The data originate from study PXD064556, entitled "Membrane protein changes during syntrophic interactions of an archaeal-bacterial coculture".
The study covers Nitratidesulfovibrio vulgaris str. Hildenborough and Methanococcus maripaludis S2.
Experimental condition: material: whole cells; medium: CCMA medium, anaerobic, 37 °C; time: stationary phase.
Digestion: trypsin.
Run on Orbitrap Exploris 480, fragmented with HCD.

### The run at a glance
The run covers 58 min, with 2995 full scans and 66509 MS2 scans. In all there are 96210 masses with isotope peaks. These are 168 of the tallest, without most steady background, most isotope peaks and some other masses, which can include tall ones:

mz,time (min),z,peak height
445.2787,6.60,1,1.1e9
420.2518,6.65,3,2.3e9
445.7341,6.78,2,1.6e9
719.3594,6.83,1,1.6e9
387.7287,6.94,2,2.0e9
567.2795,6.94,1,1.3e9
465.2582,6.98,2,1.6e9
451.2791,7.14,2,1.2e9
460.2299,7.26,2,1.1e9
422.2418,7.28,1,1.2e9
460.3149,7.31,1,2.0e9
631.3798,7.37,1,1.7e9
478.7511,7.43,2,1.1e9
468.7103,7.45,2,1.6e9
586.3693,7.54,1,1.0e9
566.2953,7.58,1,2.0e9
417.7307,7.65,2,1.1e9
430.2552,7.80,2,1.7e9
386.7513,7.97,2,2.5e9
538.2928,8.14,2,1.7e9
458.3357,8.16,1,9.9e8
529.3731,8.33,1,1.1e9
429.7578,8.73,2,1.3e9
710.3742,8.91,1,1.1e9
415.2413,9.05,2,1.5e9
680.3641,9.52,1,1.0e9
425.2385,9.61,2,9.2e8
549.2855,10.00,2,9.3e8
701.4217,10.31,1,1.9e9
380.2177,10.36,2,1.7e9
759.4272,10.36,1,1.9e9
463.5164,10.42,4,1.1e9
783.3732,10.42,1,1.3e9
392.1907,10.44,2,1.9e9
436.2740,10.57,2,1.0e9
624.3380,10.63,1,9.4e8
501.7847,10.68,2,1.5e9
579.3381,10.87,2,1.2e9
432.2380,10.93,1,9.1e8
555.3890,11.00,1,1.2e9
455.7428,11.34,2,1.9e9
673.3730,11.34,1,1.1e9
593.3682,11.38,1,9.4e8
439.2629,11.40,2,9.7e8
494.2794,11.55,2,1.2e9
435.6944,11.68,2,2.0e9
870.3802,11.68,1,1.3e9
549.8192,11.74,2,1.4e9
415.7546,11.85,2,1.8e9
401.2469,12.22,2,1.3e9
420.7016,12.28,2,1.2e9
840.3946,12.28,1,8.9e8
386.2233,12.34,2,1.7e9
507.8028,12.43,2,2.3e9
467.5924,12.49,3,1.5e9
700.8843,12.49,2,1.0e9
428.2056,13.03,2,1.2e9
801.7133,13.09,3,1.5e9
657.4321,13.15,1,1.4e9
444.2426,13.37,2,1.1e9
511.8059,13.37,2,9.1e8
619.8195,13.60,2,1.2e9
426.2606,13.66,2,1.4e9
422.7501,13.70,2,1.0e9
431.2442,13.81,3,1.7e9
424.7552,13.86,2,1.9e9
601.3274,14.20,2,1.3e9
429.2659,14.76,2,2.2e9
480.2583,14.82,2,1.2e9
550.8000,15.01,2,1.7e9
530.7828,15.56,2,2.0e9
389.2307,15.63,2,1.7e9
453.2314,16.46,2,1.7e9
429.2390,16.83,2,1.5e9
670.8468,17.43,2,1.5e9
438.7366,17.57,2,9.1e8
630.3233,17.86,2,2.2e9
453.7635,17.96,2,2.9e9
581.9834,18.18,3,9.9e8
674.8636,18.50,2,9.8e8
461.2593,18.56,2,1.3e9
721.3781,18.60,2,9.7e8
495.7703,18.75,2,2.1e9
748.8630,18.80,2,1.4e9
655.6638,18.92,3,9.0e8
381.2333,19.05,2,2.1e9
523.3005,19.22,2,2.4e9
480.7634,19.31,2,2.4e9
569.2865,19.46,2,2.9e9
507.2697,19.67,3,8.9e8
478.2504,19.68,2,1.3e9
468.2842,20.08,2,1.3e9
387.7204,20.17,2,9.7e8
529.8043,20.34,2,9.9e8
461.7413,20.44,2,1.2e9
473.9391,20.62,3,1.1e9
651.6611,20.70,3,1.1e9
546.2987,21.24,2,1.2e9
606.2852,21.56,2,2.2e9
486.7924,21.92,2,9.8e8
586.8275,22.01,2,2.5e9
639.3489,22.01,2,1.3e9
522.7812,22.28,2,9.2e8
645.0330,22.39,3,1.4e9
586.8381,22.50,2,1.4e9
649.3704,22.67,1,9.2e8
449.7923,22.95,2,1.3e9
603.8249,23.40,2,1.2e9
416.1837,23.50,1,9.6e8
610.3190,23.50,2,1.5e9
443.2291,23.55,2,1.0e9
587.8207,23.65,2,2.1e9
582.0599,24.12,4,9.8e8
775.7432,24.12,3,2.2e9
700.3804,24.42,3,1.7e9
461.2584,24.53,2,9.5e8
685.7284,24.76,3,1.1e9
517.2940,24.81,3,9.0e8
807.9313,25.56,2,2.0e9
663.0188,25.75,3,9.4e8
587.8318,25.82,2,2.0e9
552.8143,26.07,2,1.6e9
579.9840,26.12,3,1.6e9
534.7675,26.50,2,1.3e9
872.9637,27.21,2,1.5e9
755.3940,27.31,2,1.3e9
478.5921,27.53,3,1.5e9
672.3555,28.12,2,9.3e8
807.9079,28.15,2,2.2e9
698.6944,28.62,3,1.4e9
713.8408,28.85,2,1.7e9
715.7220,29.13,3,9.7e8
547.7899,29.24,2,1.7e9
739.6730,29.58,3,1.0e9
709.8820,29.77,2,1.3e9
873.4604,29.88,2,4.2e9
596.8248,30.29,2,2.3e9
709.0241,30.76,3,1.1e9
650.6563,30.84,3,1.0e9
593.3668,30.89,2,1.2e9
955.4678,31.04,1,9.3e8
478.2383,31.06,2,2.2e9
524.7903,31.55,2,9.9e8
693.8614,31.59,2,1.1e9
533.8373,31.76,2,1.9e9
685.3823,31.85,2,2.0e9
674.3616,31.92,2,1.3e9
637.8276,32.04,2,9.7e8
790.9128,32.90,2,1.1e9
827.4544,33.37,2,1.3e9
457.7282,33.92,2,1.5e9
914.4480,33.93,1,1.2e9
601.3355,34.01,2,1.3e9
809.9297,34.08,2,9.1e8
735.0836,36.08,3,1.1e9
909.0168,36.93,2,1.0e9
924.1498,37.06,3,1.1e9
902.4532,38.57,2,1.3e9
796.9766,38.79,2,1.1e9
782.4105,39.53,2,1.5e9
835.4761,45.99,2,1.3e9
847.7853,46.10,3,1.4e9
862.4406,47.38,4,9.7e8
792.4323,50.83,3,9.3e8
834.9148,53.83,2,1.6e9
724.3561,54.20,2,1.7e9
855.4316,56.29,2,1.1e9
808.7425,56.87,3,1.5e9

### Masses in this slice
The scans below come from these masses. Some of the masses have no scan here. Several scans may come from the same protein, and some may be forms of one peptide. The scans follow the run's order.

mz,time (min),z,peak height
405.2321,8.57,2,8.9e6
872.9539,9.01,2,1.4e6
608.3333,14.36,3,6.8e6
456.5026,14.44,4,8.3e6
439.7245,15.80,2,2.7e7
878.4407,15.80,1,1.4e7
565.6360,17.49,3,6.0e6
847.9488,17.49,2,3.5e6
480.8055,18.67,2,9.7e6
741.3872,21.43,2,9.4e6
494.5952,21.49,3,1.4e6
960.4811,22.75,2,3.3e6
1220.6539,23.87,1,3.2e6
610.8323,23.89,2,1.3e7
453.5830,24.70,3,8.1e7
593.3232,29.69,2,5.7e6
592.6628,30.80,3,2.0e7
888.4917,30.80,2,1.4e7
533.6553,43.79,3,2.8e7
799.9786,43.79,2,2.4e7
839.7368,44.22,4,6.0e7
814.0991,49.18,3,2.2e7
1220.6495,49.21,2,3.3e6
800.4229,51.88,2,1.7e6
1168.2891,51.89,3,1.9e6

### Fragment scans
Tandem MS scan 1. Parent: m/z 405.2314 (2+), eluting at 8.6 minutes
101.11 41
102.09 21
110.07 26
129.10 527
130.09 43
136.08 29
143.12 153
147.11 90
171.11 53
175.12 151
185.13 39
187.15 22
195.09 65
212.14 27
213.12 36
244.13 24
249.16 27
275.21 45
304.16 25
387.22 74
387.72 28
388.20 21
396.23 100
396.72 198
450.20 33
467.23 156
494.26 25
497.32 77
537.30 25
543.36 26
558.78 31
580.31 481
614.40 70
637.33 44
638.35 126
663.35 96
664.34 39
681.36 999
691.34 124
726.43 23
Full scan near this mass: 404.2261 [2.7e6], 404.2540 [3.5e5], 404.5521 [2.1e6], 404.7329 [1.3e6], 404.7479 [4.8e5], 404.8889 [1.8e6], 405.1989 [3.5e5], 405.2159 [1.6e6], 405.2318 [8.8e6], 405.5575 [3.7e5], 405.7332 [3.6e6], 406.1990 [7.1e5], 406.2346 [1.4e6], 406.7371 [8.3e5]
Possible identities: no peptide assigned

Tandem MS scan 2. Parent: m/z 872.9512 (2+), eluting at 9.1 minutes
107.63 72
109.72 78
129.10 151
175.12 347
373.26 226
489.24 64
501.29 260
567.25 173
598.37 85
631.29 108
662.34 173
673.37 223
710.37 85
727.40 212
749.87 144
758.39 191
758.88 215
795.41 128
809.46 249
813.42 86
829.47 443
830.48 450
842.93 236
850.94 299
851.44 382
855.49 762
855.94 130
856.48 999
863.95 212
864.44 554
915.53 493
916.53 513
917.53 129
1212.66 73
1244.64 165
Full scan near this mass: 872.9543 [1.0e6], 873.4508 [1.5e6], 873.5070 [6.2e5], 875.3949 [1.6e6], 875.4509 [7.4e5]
Possible identities: unknown

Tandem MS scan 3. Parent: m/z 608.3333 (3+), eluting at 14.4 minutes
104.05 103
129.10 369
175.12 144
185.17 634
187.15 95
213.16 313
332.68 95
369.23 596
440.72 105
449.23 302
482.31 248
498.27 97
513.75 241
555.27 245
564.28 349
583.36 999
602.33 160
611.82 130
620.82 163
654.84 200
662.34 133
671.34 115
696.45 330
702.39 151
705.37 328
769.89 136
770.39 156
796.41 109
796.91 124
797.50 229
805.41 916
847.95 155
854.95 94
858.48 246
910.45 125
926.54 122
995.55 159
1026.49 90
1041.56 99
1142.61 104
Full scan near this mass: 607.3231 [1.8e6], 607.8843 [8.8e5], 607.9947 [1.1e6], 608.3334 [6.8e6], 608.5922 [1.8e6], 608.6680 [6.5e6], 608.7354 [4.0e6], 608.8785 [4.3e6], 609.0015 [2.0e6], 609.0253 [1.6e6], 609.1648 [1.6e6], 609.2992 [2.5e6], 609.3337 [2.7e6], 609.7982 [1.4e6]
Possible identities:
- KGRNPQTDETITLPPR: 99%
From: Integration host factor subunit alpha (hup-1, Q72F19, Nitratidesulfovibrio vulgaris)
Peak annotations: y5 = 583.36; y3 = 369.23; b10 2+ = 564.28; y6 = 696.45; b8 2+ = 449.23; y4 = 482.31; b10-H2O 2+ = 555.27; b9 2+ = 513.75; b11 2+ = 620.82; parent-H2O 3+ = 602.33; y15 2+ = 847.95; y1 = 175.12; b12-H2O 2+ = 662.34; b11-H2O 2+ = 611.82; y8 = 926.54; b12 2+ = 671.34; b8-NH3 2+ = 440.72; y10 = 1142.61; y9 = 1041.56; b6-NH3 2+ = 332.68; b9 = 1026.49

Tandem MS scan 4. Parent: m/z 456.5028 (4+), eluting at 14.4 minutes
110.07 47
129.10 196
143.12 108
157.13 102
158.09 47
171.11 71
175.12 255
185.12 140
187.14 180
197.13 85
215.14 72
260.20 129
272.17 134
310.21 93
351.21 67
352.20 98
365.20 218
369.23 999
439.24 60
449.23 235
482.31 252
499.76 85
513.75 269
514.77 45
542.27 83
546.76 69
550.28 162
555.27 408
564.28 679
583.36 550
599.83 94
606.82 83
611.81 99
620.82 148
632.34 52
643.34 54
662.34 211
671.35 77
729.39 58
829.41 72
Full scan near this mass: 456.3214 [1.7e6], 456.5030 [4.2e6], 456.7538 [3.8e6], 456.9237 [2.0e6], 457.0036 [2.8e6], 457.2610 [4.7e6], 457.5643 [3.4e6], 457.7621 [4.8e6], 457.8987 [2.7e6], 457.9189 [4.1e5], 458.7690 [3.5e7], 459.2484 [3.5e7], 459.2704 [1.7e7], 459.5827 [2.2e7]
Same neutral mass as scan 3, in a different charge state and at about the same time. Shared peaks include that scan's b9 2+, b10 2+, b11 2+, b12 2+, y1, y3, y4 and y5.
Possible identities:
- KGRNPQTDETITLPPR: 99%
From: Integration host factor subunit alpha (hup-1, Q72F19, Nitratidesulfovibrio vulgaris)
Peak annotations: y3 = 369.23; b10 2+ = 564.28; y5 = 583.36; b10-H2O 2+ = 555.27; b9 2+ = 513.75; y1 = 175.12; y4 = 482.31; b8 2+ = 449.23; b12-H2O 2+ = 662.34; internal TI-CO = 187.14; b11 2+ = 620.82; y3 2+ = 185.12; y2 = 272.17; b11-H2O 2+ = 611.81; y3-NH3 = 352.20; internal TI-H2O = 197.13; b12 2+ = 671.35; internal TI = 215.14; y3-H2O = 351.21; b4-NH3 = 439.24; y1-NH3 = 158.09

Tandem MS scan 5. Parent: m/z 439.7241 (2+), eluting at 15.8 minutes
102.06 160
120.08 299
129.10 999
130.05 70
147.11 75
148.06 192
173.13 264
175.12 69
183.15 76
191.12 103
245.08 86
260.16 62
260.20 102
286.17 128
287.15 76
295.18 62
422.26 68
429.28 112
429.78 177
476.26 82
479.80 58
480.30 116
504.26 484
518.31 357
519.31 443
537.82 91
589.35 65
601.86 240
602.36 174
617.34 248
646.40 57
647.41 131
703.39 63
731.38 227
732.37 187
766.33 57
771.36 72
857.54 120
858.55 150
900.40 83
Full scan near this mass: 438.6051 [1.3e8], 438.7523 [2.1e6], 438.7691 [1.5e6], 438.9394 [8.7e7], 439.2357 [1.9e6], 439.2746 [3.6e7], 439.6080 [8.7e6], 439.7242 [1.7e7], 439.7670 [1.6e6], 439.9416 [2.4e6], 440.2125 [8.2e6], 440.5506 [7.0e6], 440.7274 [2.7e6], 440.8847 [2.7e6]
Possible identities:
- FRAELNE: 90%
From: Integration host factor subunit alpha (hup-1, Q72F19, Nitratidesulfovibrio vulgaris)
Peak annotations: b4 = 504.26; imm. F = 120.08; b5 = 617.34; b6 = 731.38; y1 = 148.06; imm. E = 102.06; y2-NH3 = 245.08; a4 = 476.26; b2-NH3 = 287.15; y1-H2O = 130.05; a6 = 703.39

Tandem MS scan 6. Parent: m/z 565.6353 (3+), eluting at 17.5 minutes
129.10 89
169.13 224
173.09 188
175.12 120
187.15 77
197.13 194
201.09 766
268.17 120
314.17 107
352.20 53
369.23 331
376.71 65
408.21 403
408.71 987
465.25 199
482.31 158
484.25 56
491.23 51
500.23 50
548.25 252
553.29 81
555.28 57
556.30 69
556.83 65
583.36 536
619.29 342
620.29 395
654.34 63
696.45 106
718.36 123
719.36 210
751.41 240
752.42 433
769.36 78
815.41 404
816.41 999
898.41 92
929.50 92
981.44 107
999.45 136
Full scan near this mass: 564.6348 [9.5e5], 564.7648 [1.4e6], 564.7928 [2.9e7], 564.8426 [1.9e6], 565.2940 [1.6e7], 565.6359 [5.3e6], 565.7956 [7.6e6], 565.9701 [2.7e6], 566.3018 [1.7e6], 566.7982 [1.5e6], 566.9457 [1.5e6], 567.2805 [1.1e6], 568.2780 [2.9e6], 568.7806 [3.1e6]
Against scan 3, the neutral mass is about 128.09 Da lighter. The peaks in common include that scan's y1, y3, y4, y5 and y6. Shifted by that mass, divided by the ion's charge: that scan's b9 to 898.41 (b8 here), b10 2+ to 500.23 (b9 2+ here).
Possible identities:
- GRNPQTDETITLPPR: 99%
From: Integration host factor subunit alpha (hup-1, Q72F19, Nitratidesulfovibrio vulgaris)
Peak annotations: y5 = 583.36; y3 = 369.23; y4 = 482.31; b9 = 999.45; y1 = 175.12; b9-H2O = 981.44; y6 = 696.45; b8 = 898.41; b5 = 553.29; b7 = 769.36; y3-NH3 = 352.20; b9-H2O 2+ = 491.23; b9 2+ = 500.23
Apparently also in the isolation window: AELPVAPM(+15.99)ER/2 at m/z 564.79, with b2 = 201.09; b3 = 314.17; y4 = 548.25; y5 = 619.29; y6 = 718.36; y7 = 815.41

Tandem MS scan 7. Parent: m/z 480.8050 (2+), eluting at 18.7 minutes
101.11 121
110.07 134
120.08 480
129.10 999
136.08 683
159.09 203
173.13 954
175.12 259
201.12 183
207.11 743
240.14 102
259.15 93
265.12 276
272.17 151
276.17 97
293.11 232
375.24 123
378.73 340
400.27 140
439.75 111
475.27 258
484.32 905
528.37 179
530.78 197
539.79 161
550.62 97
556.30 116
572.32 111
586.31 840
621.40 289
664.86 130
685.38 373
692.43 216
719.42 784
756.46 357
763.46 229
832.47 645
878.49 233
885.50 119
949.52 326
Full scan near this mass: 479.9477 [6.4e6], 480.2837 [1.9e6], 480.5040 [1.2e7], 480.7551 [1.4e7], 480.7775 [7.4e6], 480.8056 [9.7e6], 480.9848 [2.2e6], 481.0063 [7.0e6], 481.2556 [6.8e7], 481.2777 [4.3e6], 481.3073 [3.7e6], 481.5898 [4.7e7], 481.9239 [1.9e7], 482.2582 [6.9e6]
Possible identities:
- KINAVFIR: 90%
From: Pyridoxal 5'-phosphate synthase subunit PdxT (pdxT, P0C036, Methanococcus maripaludis)
Peak annotations: y6 = 719.42; imm. F = 120.08; y1 = 175.12; a1 = 101.11
Apparently also in the isolation window: SLYEADAAHPIVR/3 at m/z 481.25, with b2 = 201.12; y4 = 484.32; y6 = 692.43; y7 = 763.46; y8 = 878.49; y9 = 949.52

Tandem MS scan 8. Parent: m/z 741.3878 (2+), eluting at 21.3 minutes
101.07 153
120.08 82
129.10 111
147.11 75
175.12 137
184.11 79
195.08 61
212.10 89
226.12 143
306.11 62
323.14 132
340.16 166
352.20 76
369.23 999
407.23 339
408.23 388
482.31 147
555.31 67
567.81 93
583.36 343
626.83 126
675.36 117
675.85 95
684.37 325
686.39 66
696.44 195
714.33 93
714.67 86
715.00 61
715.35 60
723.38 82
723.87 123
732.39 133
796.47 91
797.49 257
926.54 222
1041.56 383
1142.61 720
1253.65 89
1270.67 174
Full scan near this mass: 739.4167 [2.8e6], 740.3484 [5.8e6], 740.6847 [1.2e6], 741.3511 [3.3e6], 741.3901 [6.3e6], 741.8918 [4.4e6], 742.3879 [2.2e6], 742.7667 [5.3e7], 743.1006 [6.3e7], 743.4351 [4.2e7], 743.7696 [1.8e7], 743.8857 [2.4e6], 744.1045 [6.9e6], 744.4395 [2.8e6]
Against scan 6, this peptide measures about 213.12 Da lighter. Recurring here: scan 6's y1, y3, y4, y5 and y6. Shifted by that mass: that scan's b5 to 340.16 (b3 here).
Possible identities:
- NPQTDETITLPPR: 99%
From: Integration host factor subunit alpha (hup-1, Q72F19, Nitratidesulfovibrio vulgaris)
Peak annotations: y3 = 369.23; y10 = 1142.61; y9 = 1041.56; y5 = 583.36; y12 2+ = 684.37; y7 = 797.49; y8 = 926.54; y6 = 696.44; y11 = 1270.67; b3 = 340.16; imm. Q = 101.07; y4 = 482.31; internal PQ = 226.12; y1 = 175.12; b3-NH3 = 323.14; y11-H2O 2+ = 626.83; y12-H2O 2+ = 675.36; y12-NH3 2+ = 675.85; b2 = 212.10; y11-NH3 = 1253.65; a2 = 184.11; y3-NH3 = 352.20; b2-NH3 = 195.08

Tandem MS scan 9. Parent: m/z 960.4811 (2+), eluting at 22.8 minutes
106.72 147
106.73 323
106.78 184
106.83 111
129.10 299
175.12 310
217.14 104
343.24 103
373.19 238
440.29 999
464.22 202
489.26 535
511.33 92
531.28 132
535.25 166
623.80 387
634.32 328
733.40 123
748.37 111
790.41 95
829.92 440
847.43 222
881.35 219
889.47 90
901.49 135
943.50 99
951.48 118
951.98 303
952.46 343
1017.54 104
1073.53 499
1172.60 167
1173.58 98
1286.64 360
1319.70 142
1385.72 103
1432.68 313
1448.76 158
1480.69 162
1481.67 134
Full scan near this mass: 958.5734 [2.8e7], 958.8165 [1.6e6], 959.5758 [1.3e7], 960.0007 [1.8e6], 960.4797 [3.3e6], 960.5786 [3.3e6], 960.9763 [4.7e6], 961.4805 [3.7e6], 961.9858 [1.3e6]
Possible identities:
- YGKDAVNVGDEGGFAPPVK: 99%
From: Enolase (eno, Q6M075, Methanococcus maripaludis)
Peak annotations: y4 = 440.29; y11 = 1073.53; y13 = 1286.64; b6 = 634.32; parent-NH3 2+ = 951.98; y1-H2O = 129.10; internal GFAP = 373.19; b8 = 847.43; b4 = 464.22; y12 = 1172.60; b5 = 535.25; b15 = 1480.69; y9 = 901.49; parent-H2O 2+ = 951.48; b7 = 748.37; y14 = 1385.72; y3 = 343.24; y5 = 511.33

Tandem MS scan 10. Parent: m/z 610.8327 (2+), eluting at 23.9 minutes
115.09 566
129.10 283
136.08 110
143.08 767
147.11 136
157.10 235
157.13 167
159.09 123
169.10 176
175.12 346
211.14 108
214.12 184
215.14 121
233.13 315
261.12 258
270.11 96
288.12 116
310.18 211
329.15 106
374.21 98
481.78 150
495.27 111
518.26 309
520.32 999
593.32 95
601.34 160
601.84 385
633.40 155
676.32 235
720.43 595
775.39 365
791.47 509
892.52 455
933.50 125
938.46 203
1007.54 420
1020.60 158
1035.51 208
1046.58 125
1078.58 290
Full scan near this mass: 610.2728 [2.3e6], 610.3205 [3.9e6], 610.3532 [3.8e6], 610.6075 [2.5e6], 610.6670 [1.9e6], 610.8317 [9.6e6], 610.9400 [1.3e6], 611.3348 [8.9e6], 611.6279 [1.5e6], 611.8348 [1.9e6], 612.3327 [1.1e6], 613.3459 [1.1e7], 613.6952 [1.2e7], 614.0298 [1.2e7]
Possible identities:
- AAADTASLPLYK: 99%
From: Enolase (eno, Q6M075, Methanococcus maripaludis)
Peak annotations: y4 = 520.32; b2 = 143.08; y6 = 720.43; a2 = 115.09; y7 = 791.47; y8 = 892.52; y9 = 1007.54; y10 = 1078.58; y1-H2O = 129.10; y2 = 310.18; b3 = 214.12; y5 = 633.40; y1 = 147.11; internal ADT = 288.12; y9-H2O 2+ = 495.27; imm. Y = 136.08; internal LP = 211.14; b4 = 329.15; internal PLY = 374.21; internal ADT-H2O = 270.11
Apparently also in the isolation window: ALPYVQNMQR/2 at m/z 610.32, with y1 = 175.12; y5 = 676.32; y6 = 775.39; y7 = 938.46; y8 = 1035.51

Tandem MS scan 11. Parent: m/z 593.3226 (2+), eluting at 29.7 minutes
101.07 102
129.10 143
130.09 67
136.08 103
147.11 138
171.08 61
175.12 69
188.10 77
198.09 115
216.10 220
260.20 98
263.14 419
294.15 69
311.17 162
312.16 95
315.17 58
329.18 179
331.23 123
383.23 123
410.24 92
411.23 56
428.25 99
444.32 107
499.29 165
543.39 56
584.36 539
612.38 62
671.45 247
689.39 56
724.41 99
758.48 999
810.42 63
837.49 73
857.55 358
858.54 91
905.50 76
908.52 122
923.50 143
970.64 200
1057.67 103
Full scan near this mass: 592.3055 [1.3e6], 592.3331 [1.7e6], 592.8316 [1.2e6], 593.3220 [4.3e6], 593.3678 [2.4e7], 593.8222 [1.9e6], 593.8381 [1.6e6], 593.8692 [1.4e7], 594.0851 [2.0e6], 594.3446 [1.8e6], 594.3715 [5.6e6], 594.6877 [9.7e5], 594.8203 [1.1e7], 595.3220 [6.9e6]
Possible identities:
- YAGKDFKIPF: 60%
From: Enolase (eno, Q6M075, Methanococcus maripaludis), if the peptide is right
Peak annotations: y2 = 263.14; b8 = 923.50; imm. Y = 136.08; b8-H2O = 905.50; b7 = 810.42
Apparently also in the isolation window: QSLVSGAVLAIK/2 at m/z 593.37, with y1 = 147.11; b2 = 216.10; y2 = 260.20; b3 = 329.18; y3 = 331.23; b4 = 428.25; y4 = 444.32; y5 = 543.39; y8 = 758.48; y10 = 970.64; y11 = 1057.67

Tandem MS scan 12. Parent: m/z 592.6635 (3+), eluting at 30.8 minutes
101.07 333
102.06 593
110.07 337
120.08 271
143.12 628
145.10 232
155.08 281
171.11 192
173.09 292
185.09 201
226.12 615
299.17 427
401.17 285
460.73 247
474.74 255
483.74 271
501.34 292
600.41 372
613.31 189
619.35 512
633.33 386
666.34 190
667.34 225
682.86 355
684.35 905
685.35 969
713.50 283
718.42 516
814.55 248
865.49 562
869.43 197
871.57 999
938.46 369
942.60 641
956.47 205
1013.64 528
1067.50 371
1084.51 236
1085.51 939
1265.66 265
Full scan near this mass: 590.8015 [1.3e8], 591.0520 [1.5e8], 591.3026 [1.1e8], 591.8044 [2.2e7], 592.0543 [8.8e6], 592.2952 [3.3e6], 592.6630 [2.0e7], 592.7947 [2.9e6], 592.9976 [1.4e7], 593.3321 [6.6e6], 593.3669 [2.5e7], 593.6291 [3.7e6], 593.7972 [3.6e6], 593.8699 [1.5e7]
Possible identities:
- GIQIVGDDLFVTNTKR: 90%
From: Enolase (eno, Q6M075, Methanococcus maripaludis)
Peak annotations: a2 = 143.12; y7 = 865.49; y6 = 718.42; y5 = 619.35; b3 = 299.17; y11 2+ = 633.33; y12 2+ = 682.86; imm. Q = 101.07; internal GDDL = 401.17; imm. F = 120.08; y11 = 1265.66; b2 = 171.11
Apparently also in the isolation window: ATAAGTIVGIALK/2 at m/z 593.37, with b2 = 173.09; y5 = 501.34; y6 = 600.41; y7 = 713.50; y8 = 814.55; y9 = 871.57; y10 = 942.60; y11 = 1013.64

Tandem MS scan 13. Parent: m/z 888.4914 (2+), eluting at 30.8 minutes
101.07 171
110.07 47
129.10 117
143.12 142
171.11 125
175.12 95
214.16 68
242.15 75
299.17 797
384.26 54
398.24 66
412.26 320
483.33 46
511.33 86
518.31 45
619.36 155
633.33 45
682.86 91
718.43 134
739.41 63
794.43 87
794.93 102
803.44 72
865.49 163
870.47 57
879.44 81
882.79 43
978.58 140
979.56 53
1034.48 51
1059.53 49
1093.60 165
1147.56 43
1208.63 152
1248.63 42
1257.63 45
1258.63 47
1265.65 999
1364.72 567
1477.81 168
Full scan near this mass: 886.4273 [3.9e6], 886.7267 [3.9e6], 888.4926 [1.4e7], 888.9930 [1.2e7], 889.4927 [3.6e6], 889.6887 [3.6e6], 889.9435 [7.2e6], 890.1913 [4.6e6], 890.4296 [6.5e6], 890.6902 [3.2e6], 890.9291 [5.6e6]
Same neutral mass as scan 12, in a different charge state and at about the same time. Shared peaks include scan 12's b2, b3, y5, y6, y7, y11, y11 2+ and y12 2+.
Possible identities:
- GIQIVGDDLFVTNTKR: 99%
From: Enolase (eno, Q6M075, Methanococcus maripaludis)
Peak annotations: y11 = 1265.65; b3 = 299.17; y12 = 1364.72; b4 = 412.26; imm. Q = 101.07; y13 = 1477.81; y9 = 1093.60; y7 = 865.49; y5 = 619.36; y10 = 1208.63; a2 = 143.12; y8 = 978.58; y6 = 718.43; b2 = 171.11; y14-NH3 2+ = 794.93; y1 = 175.12; y12 2+ = 682.86; y14-H2O 2+ = 794.43; b5 = 511.33; internal IQ = 242.15; y14 2+ = 803.44; internal IQ-CO = 214.16; internal QIVG = 398.24; y13 2+ = 739.41; a4 = 384.26; a5 = 483.33; y4 = 518.31; y11 2+ = 633.33; y11-NH3 = 1248.63

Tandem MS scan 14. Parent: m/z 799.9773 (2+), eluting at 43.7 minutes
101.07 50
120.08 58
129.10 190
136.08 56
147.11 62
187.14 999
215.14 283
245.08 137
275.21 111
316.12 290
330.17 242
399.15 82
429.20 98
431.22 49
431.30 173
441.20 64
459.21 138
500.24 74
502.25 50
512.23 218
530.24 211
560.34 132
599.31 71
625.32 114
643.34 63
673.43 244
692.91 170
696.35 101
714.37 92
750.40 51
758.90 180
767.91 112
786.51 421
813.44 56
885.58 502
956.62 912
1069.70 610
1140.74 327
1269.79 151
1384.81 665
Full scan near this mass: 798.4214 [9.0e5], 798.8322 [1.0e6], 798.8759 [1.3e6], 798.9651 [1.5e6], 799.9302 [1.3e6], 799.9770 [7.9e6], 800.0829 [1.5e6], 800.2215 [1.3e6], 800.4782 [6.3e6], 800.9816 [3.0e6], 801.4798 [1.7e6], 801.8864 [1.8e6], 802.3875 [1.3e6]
Possible identities:
- TIDEALAVLLEGVKK: 99%
From: Enolase (eno, Q6M075, Methanococcus maripaludis)
Peak annotations: a2 = 187.14; y9 = 956.62; y13 = 1384.81; y10 = 1069.70; y8 = 885.58; y7 = 786.51; y11 = 1140.74; internal DEA = 316.12; b2 = 215.14; y6 = 673.43; b3 = 330.17; b5-H2O = 512.23; b5 = 530.24; y1-H2O = 129.10; y4 = 431.30; y13 2+ = 692.91; y12 = 1269.79; b4 = 459.21; internal DE = 245.08; y5 = 560.34; b6-H2O = 625.32; y2 = 275.21; b7-H2O = 696.35; internal IDEA = 429.20; b7 = 714.37; b4-H2O = 441.20; b6 = 643.34; y1 = 147.11; b8 = 813.44; a5 = 502.25; a4 = 431.22

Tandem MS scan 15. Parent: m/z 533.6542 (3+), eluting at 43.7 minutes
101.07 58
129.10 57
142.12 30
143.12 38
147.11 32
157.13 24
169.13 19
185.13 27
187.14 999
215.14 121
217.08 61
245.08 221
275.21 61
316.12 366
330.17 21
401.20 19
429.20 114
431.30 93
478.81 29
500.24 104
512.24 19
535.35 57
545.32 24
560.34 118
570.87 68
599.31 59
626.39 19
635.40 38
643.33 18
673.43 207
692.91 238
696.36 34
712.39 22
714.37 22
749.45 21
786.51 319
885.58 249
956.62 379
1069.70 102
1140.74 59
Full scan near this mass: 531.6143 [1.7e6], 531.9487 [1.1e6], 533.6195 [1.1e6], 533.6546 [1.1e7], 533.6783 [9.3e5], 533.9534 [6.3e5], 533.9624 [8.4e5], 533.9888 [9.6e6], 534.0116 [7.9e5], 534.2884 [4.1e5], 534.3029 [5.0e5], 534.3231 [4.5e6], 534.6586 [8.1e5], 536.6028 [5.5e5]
Same neutral mass as scan 14, at another charge and at about the same time. The peaks in common include scan 14's y5, y6, y7, y8, y9, y10, y11 and y13 2+.
Possible identities:
- TIDEALAVLLEGVKK: 99%
From: Enolase (eno, Q6M075, Methanococcus maripaludis)
Peak annotations: a2 = 187.14; y9 = 956.62; internal DEA = 316.12; y7 = 786.51; y8 = 885.58; y13 2+ = 692.91; internal DE = 245.08; y6 = 673.43; b2 = 215.14; y5 = 560.34; internal IDEA = 429.20; y10 = 1069.70; y4 = 431.30; y11 2+ = 570.87; y2 = 275.21; internal DE-CO = 217.08; y11 = 1140.74; y1-H2O = 129.10; y10 2+ = 535.35; y12 2+ = 635.40; b7-H2O = 696.36; y1 = 147.11; y9 2+ = 478.81; internal AL = 185.13; internal AL-CO = 157.13; b7 = 714.37; y14 2+ = 749.45; b3 = 330.17; y12-H2O 2+ = 626.39; b5-H2O = 512.24; b6 = 643.33

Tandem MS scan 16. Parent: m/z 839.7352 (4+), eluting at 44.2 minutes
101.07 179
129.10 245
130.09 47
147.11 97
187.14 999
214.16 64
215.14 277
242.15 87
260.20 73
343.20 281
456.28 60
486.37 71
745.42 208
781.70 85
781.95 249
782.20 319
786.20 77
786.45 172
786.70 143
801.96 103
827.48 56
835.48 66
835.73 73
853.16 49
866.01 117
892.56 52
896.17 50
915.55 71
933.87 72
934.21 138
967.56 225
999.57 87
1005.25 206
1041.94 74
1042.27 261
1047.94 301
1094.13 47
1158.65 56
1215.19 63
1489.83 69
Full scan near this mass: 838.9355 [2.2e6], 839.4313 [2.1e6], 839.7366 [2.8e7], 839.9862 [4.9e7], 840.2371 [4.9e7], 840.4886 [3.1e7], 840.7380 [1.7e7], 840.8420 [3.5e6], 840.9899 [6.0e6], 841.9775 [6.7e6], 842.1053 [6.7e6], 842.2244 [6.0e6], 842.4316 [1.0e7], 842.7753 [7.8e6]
Possible identities: not identified

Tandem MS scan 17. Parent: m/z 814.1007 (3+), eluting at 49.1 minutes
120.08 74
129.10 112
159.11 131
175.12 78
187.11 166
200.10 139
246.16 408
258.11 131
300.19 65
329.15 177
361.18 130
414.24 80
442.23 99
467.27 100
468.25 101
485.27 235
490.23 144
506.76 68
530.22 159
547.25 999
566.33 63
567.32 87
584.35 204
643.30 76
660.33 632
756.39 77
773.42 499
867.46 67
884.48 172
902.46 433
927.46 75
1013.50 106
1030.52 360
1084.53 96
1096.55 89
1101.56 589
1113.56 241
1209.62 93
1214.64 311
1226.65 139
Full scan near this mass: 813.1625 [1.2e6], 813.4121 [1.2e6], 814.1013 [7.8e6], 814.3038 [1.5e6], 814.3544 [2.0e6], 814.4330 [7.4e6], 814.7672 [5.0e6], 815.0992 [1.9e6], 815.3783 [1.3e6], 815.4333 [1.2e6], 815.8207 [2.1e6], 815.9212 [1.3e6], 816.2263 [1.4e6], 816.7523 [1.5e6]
Possible identities:
- SVLNAVSNVNDIIAQELIGEDAR: 99%
From: Enolase (eno, Q6M075, Methanococcus maripaludis)
Peak annotations: y5 = 547.25; y6 = 660.33; y10 = 1101.56; y7 = 773.42; y8 = 902.46; y2 = 246.16; y9 = 1030.52; y11 = 1214.64; b11 = 1113.56; b5 = 485.27; b6 = 584.35; internal VND = 329.15; b9 = 884.48; b2 = 187.11; y5-NH3 = 530.22; y4 = 490.23; internal AQ = 200.10; b12 = 1226.65; a2 = 159.11; internal QE = 258.11; y3 = 361.18; y9-NH3 = 1013.50; b5-NH3 = 468.25; b5-H2O = 467.27; internal VNDI = 442.23; y10-NH3 = 1084.53; b12-NH3 = 1209.62; b6-NH3 = 567.32; b4 = 414.24; y1 = 175.12; y7-NH3 = 756.39; y6-NH3 = 643.30; y9-H2O 2+ = 506.76; b9-NH3 = 867.46; b3 = 300.19; b6-H2O = 566.33

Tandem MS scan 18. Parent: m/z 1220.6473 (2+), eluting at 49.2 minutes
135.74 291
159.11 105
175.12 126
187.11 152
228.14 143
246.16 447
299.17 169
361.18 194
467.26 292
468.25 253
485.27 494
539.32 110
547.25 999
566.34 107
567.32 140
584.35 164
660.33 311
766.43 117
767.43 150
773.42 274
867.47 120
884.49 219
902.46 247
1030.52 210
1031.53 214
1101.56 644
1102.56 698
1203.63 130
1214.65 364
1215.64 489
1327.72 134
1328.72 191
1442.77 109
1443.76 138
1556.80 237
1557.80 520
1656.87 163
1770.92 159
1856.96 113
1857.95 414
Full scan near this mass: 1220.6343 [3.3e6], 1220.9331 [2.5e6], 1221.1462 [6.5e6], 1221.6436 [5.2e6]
The same neutral mass as scan 17, at another charge and at about the same time. The peaks in common include scan 17's y3, y5, y6, y7, y8, y9, y10 and y11.
Possible identities:
- SVLNAVSNVNDIIAQELIGEDAR: 99%
From: Enolase (eno, Q6M075, Methanococcus maripaludis)
Peak annotations: y5 = 547.25; y10 isotope = 1102.56; y10 = 1101.56; b5 = 485.27; y11 isotope = 1215.64; y2 = 246.16; y11 = 1214.65; y6 = 660.33; b5-H2O = 467.26; y7 = 773.42; y8 = 902.46; y14 = 1556.80; b9 = 884.49; y9 isotope = 1031.53; y9 = 1030.52; y3 = 361.18; y12 isotope = 1328.72; internal LNA = 299.17; b6 = 584.35; b2 = 187.11; internal LN = 228.14; b6-NH3 = 567.32; y13 isotope = 1443.76; y12 = 1327.72; y1 = 175.12; b9-NH3 = 867.47; y17 = 1856.96; y13 = 1442.77; b6-H2O = 566.34; a2 = 159.11

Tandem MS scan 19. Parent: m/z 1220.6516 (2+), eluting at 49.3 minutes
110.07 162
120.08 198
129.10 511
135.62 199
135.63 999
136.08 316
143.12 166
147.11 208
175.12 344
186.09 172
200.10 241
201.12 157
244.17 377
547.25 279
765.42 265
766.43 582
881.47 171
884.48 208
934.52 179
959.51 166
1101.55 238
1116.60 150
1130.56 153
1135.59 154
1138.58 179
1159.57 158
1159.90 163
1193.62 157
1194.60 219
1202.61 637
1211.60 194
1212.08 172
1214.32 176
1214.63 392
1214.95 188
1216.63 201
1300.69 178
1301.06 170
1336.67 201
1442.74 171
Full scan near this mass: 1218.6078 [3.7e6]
Same neutral mass as scan 17, at another charge and at about the same time. The peaks in common include that scan's b9, y1, y5, y10 and y11.
Possible identities:
- SVLNAVSNVNDIIAQELIGEDAR: 90%
From: Enolase (eno, Q6M075, Methanococcus maripaludis)
Peak annotations: y11 = 1214.63; y1 = 175.12; y5 = 547.25; y10 = 1101.55; b9 = 884.48; y13 = 1442.74

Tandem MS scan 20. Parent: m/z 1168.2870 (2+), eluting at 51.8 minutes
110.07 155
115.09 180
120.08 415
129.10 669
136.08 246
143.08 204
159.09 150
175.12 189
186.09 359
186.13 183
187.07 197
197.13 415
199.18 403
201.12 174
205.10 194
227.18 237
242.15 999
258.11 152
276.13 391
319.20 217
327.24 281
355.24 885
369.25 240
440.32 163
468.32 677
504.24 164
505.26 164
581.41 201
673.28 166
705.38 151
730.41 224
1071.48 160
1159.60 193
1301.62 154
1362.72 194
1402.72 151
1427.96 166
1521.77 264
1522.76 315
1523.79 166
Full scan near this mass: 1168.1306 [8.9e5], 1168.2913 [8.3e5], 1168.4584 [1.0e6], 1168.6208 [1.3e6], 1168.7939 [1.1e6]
Possible identities: no confident match

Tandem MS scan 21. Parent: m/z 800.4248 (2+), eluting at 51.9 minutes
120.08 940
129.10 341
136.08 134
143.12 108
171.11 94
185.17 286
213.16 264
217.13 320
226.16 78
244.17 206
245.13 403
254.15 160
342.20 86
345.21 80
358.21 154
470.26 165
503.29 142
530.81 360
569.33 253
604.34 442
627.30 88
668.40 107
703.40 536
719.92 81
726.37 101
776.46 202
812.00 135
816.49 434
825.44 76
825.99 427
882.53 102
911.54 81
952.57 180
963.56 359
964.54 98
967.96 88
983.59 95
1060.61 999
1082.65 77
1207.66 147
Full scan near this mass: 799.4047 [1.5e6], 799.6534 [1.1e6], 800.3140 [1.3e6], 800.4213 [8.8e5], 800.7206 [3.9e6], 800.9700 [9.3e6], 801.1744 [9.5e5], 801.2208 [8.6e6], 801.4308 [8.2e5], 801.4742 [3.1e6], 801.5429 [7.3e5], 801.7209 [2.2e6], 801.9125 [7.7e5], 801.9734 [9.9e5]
Possible identities: not identified
Part of the spectrum fits: LVEQVVDKGSKVVIGVLGTAFPFIVTGTTPK/4 at m/z 800.72, with b2 = 213.16; y2 = 244.17; b3 = 342.20; y3 = 345.21; b4 = 470.26; b5 = 569.33; b6 = 668.40; y7 = 703.40; y8 = 816.49; y10 = 1060.61; y11 = 1207.66

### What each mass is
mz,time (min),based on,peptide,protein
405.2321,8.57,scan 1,unknown,-
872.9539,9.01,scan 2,unknown,-
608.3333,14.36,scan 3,KGRNPQTDETITLPPR,hup-1
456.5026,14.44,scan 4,KGRNPQTDETITLPPR,hup-1
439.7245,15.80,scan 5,FRAELNE,hup-1
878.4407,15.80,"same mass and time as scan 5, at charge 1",FRAELNE,hup-1
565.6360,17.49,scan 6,GRNPQTDETITLPPR,hup-1
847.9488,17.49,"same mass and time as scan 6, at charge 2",GRNPQTDETITLPPR,hup-1
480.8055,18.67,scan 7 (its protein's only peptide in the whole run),KINAVFIR,pdxT (rests on one peptide)
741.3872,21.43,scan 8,NPQTDETITLPPR,hup-1
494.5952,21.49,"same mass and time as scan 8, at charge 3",NPQTDETITLPPR,hup-1
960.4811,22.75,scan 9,YGKDAVNVGDEGGFAPPVK,eno
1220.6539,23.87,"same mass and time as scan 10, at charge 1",AAADTASLPLYK,eno
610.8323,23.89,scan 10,AAADTASLPLYK,eno
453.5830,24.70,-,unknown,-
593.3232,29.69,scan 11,YAGKDFKIPF (uncertain),"eno, if the peptide is right"
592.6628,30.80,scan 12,GIQIVGDDLFVTNTKR,eno
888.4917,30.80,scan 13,GIQIVGDDLFVTNTKR,eno
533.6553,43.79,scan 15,TIDEALAVLLEGVKK,eno
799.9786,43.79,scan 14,TIDEALAVLLEGVKK,eno
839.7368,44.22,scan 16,unknown,-
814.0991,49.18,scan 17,SVLNAVSNVNDIIAQELIGEDAR,eno
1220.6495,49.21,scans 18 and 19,SVLNAVSNVNDIIAQELIGEDAR,eno
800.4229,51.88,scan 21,unknown,-
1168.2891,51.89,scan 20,unknown,-

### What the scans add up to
- Scans 3, 4, 5, 6 and 8: 4 peptides of Integration host factor subunit alpha (hup-1, Q72F19, Nitratidesulfovibrio vulgaris). These scans cover residues 63-78 and 89-95 of its 95 residues.
- Scans 9, 10, 12, 13, 14, 15, 17, 18 and 19: 5 peptides of Enolase (eno, Q6M075, Methanococcus maripaludis). These scans cover residues 65-87, 123-134, 199-232 and 307-322 of its 426 residues. Scan 11 may belong here too.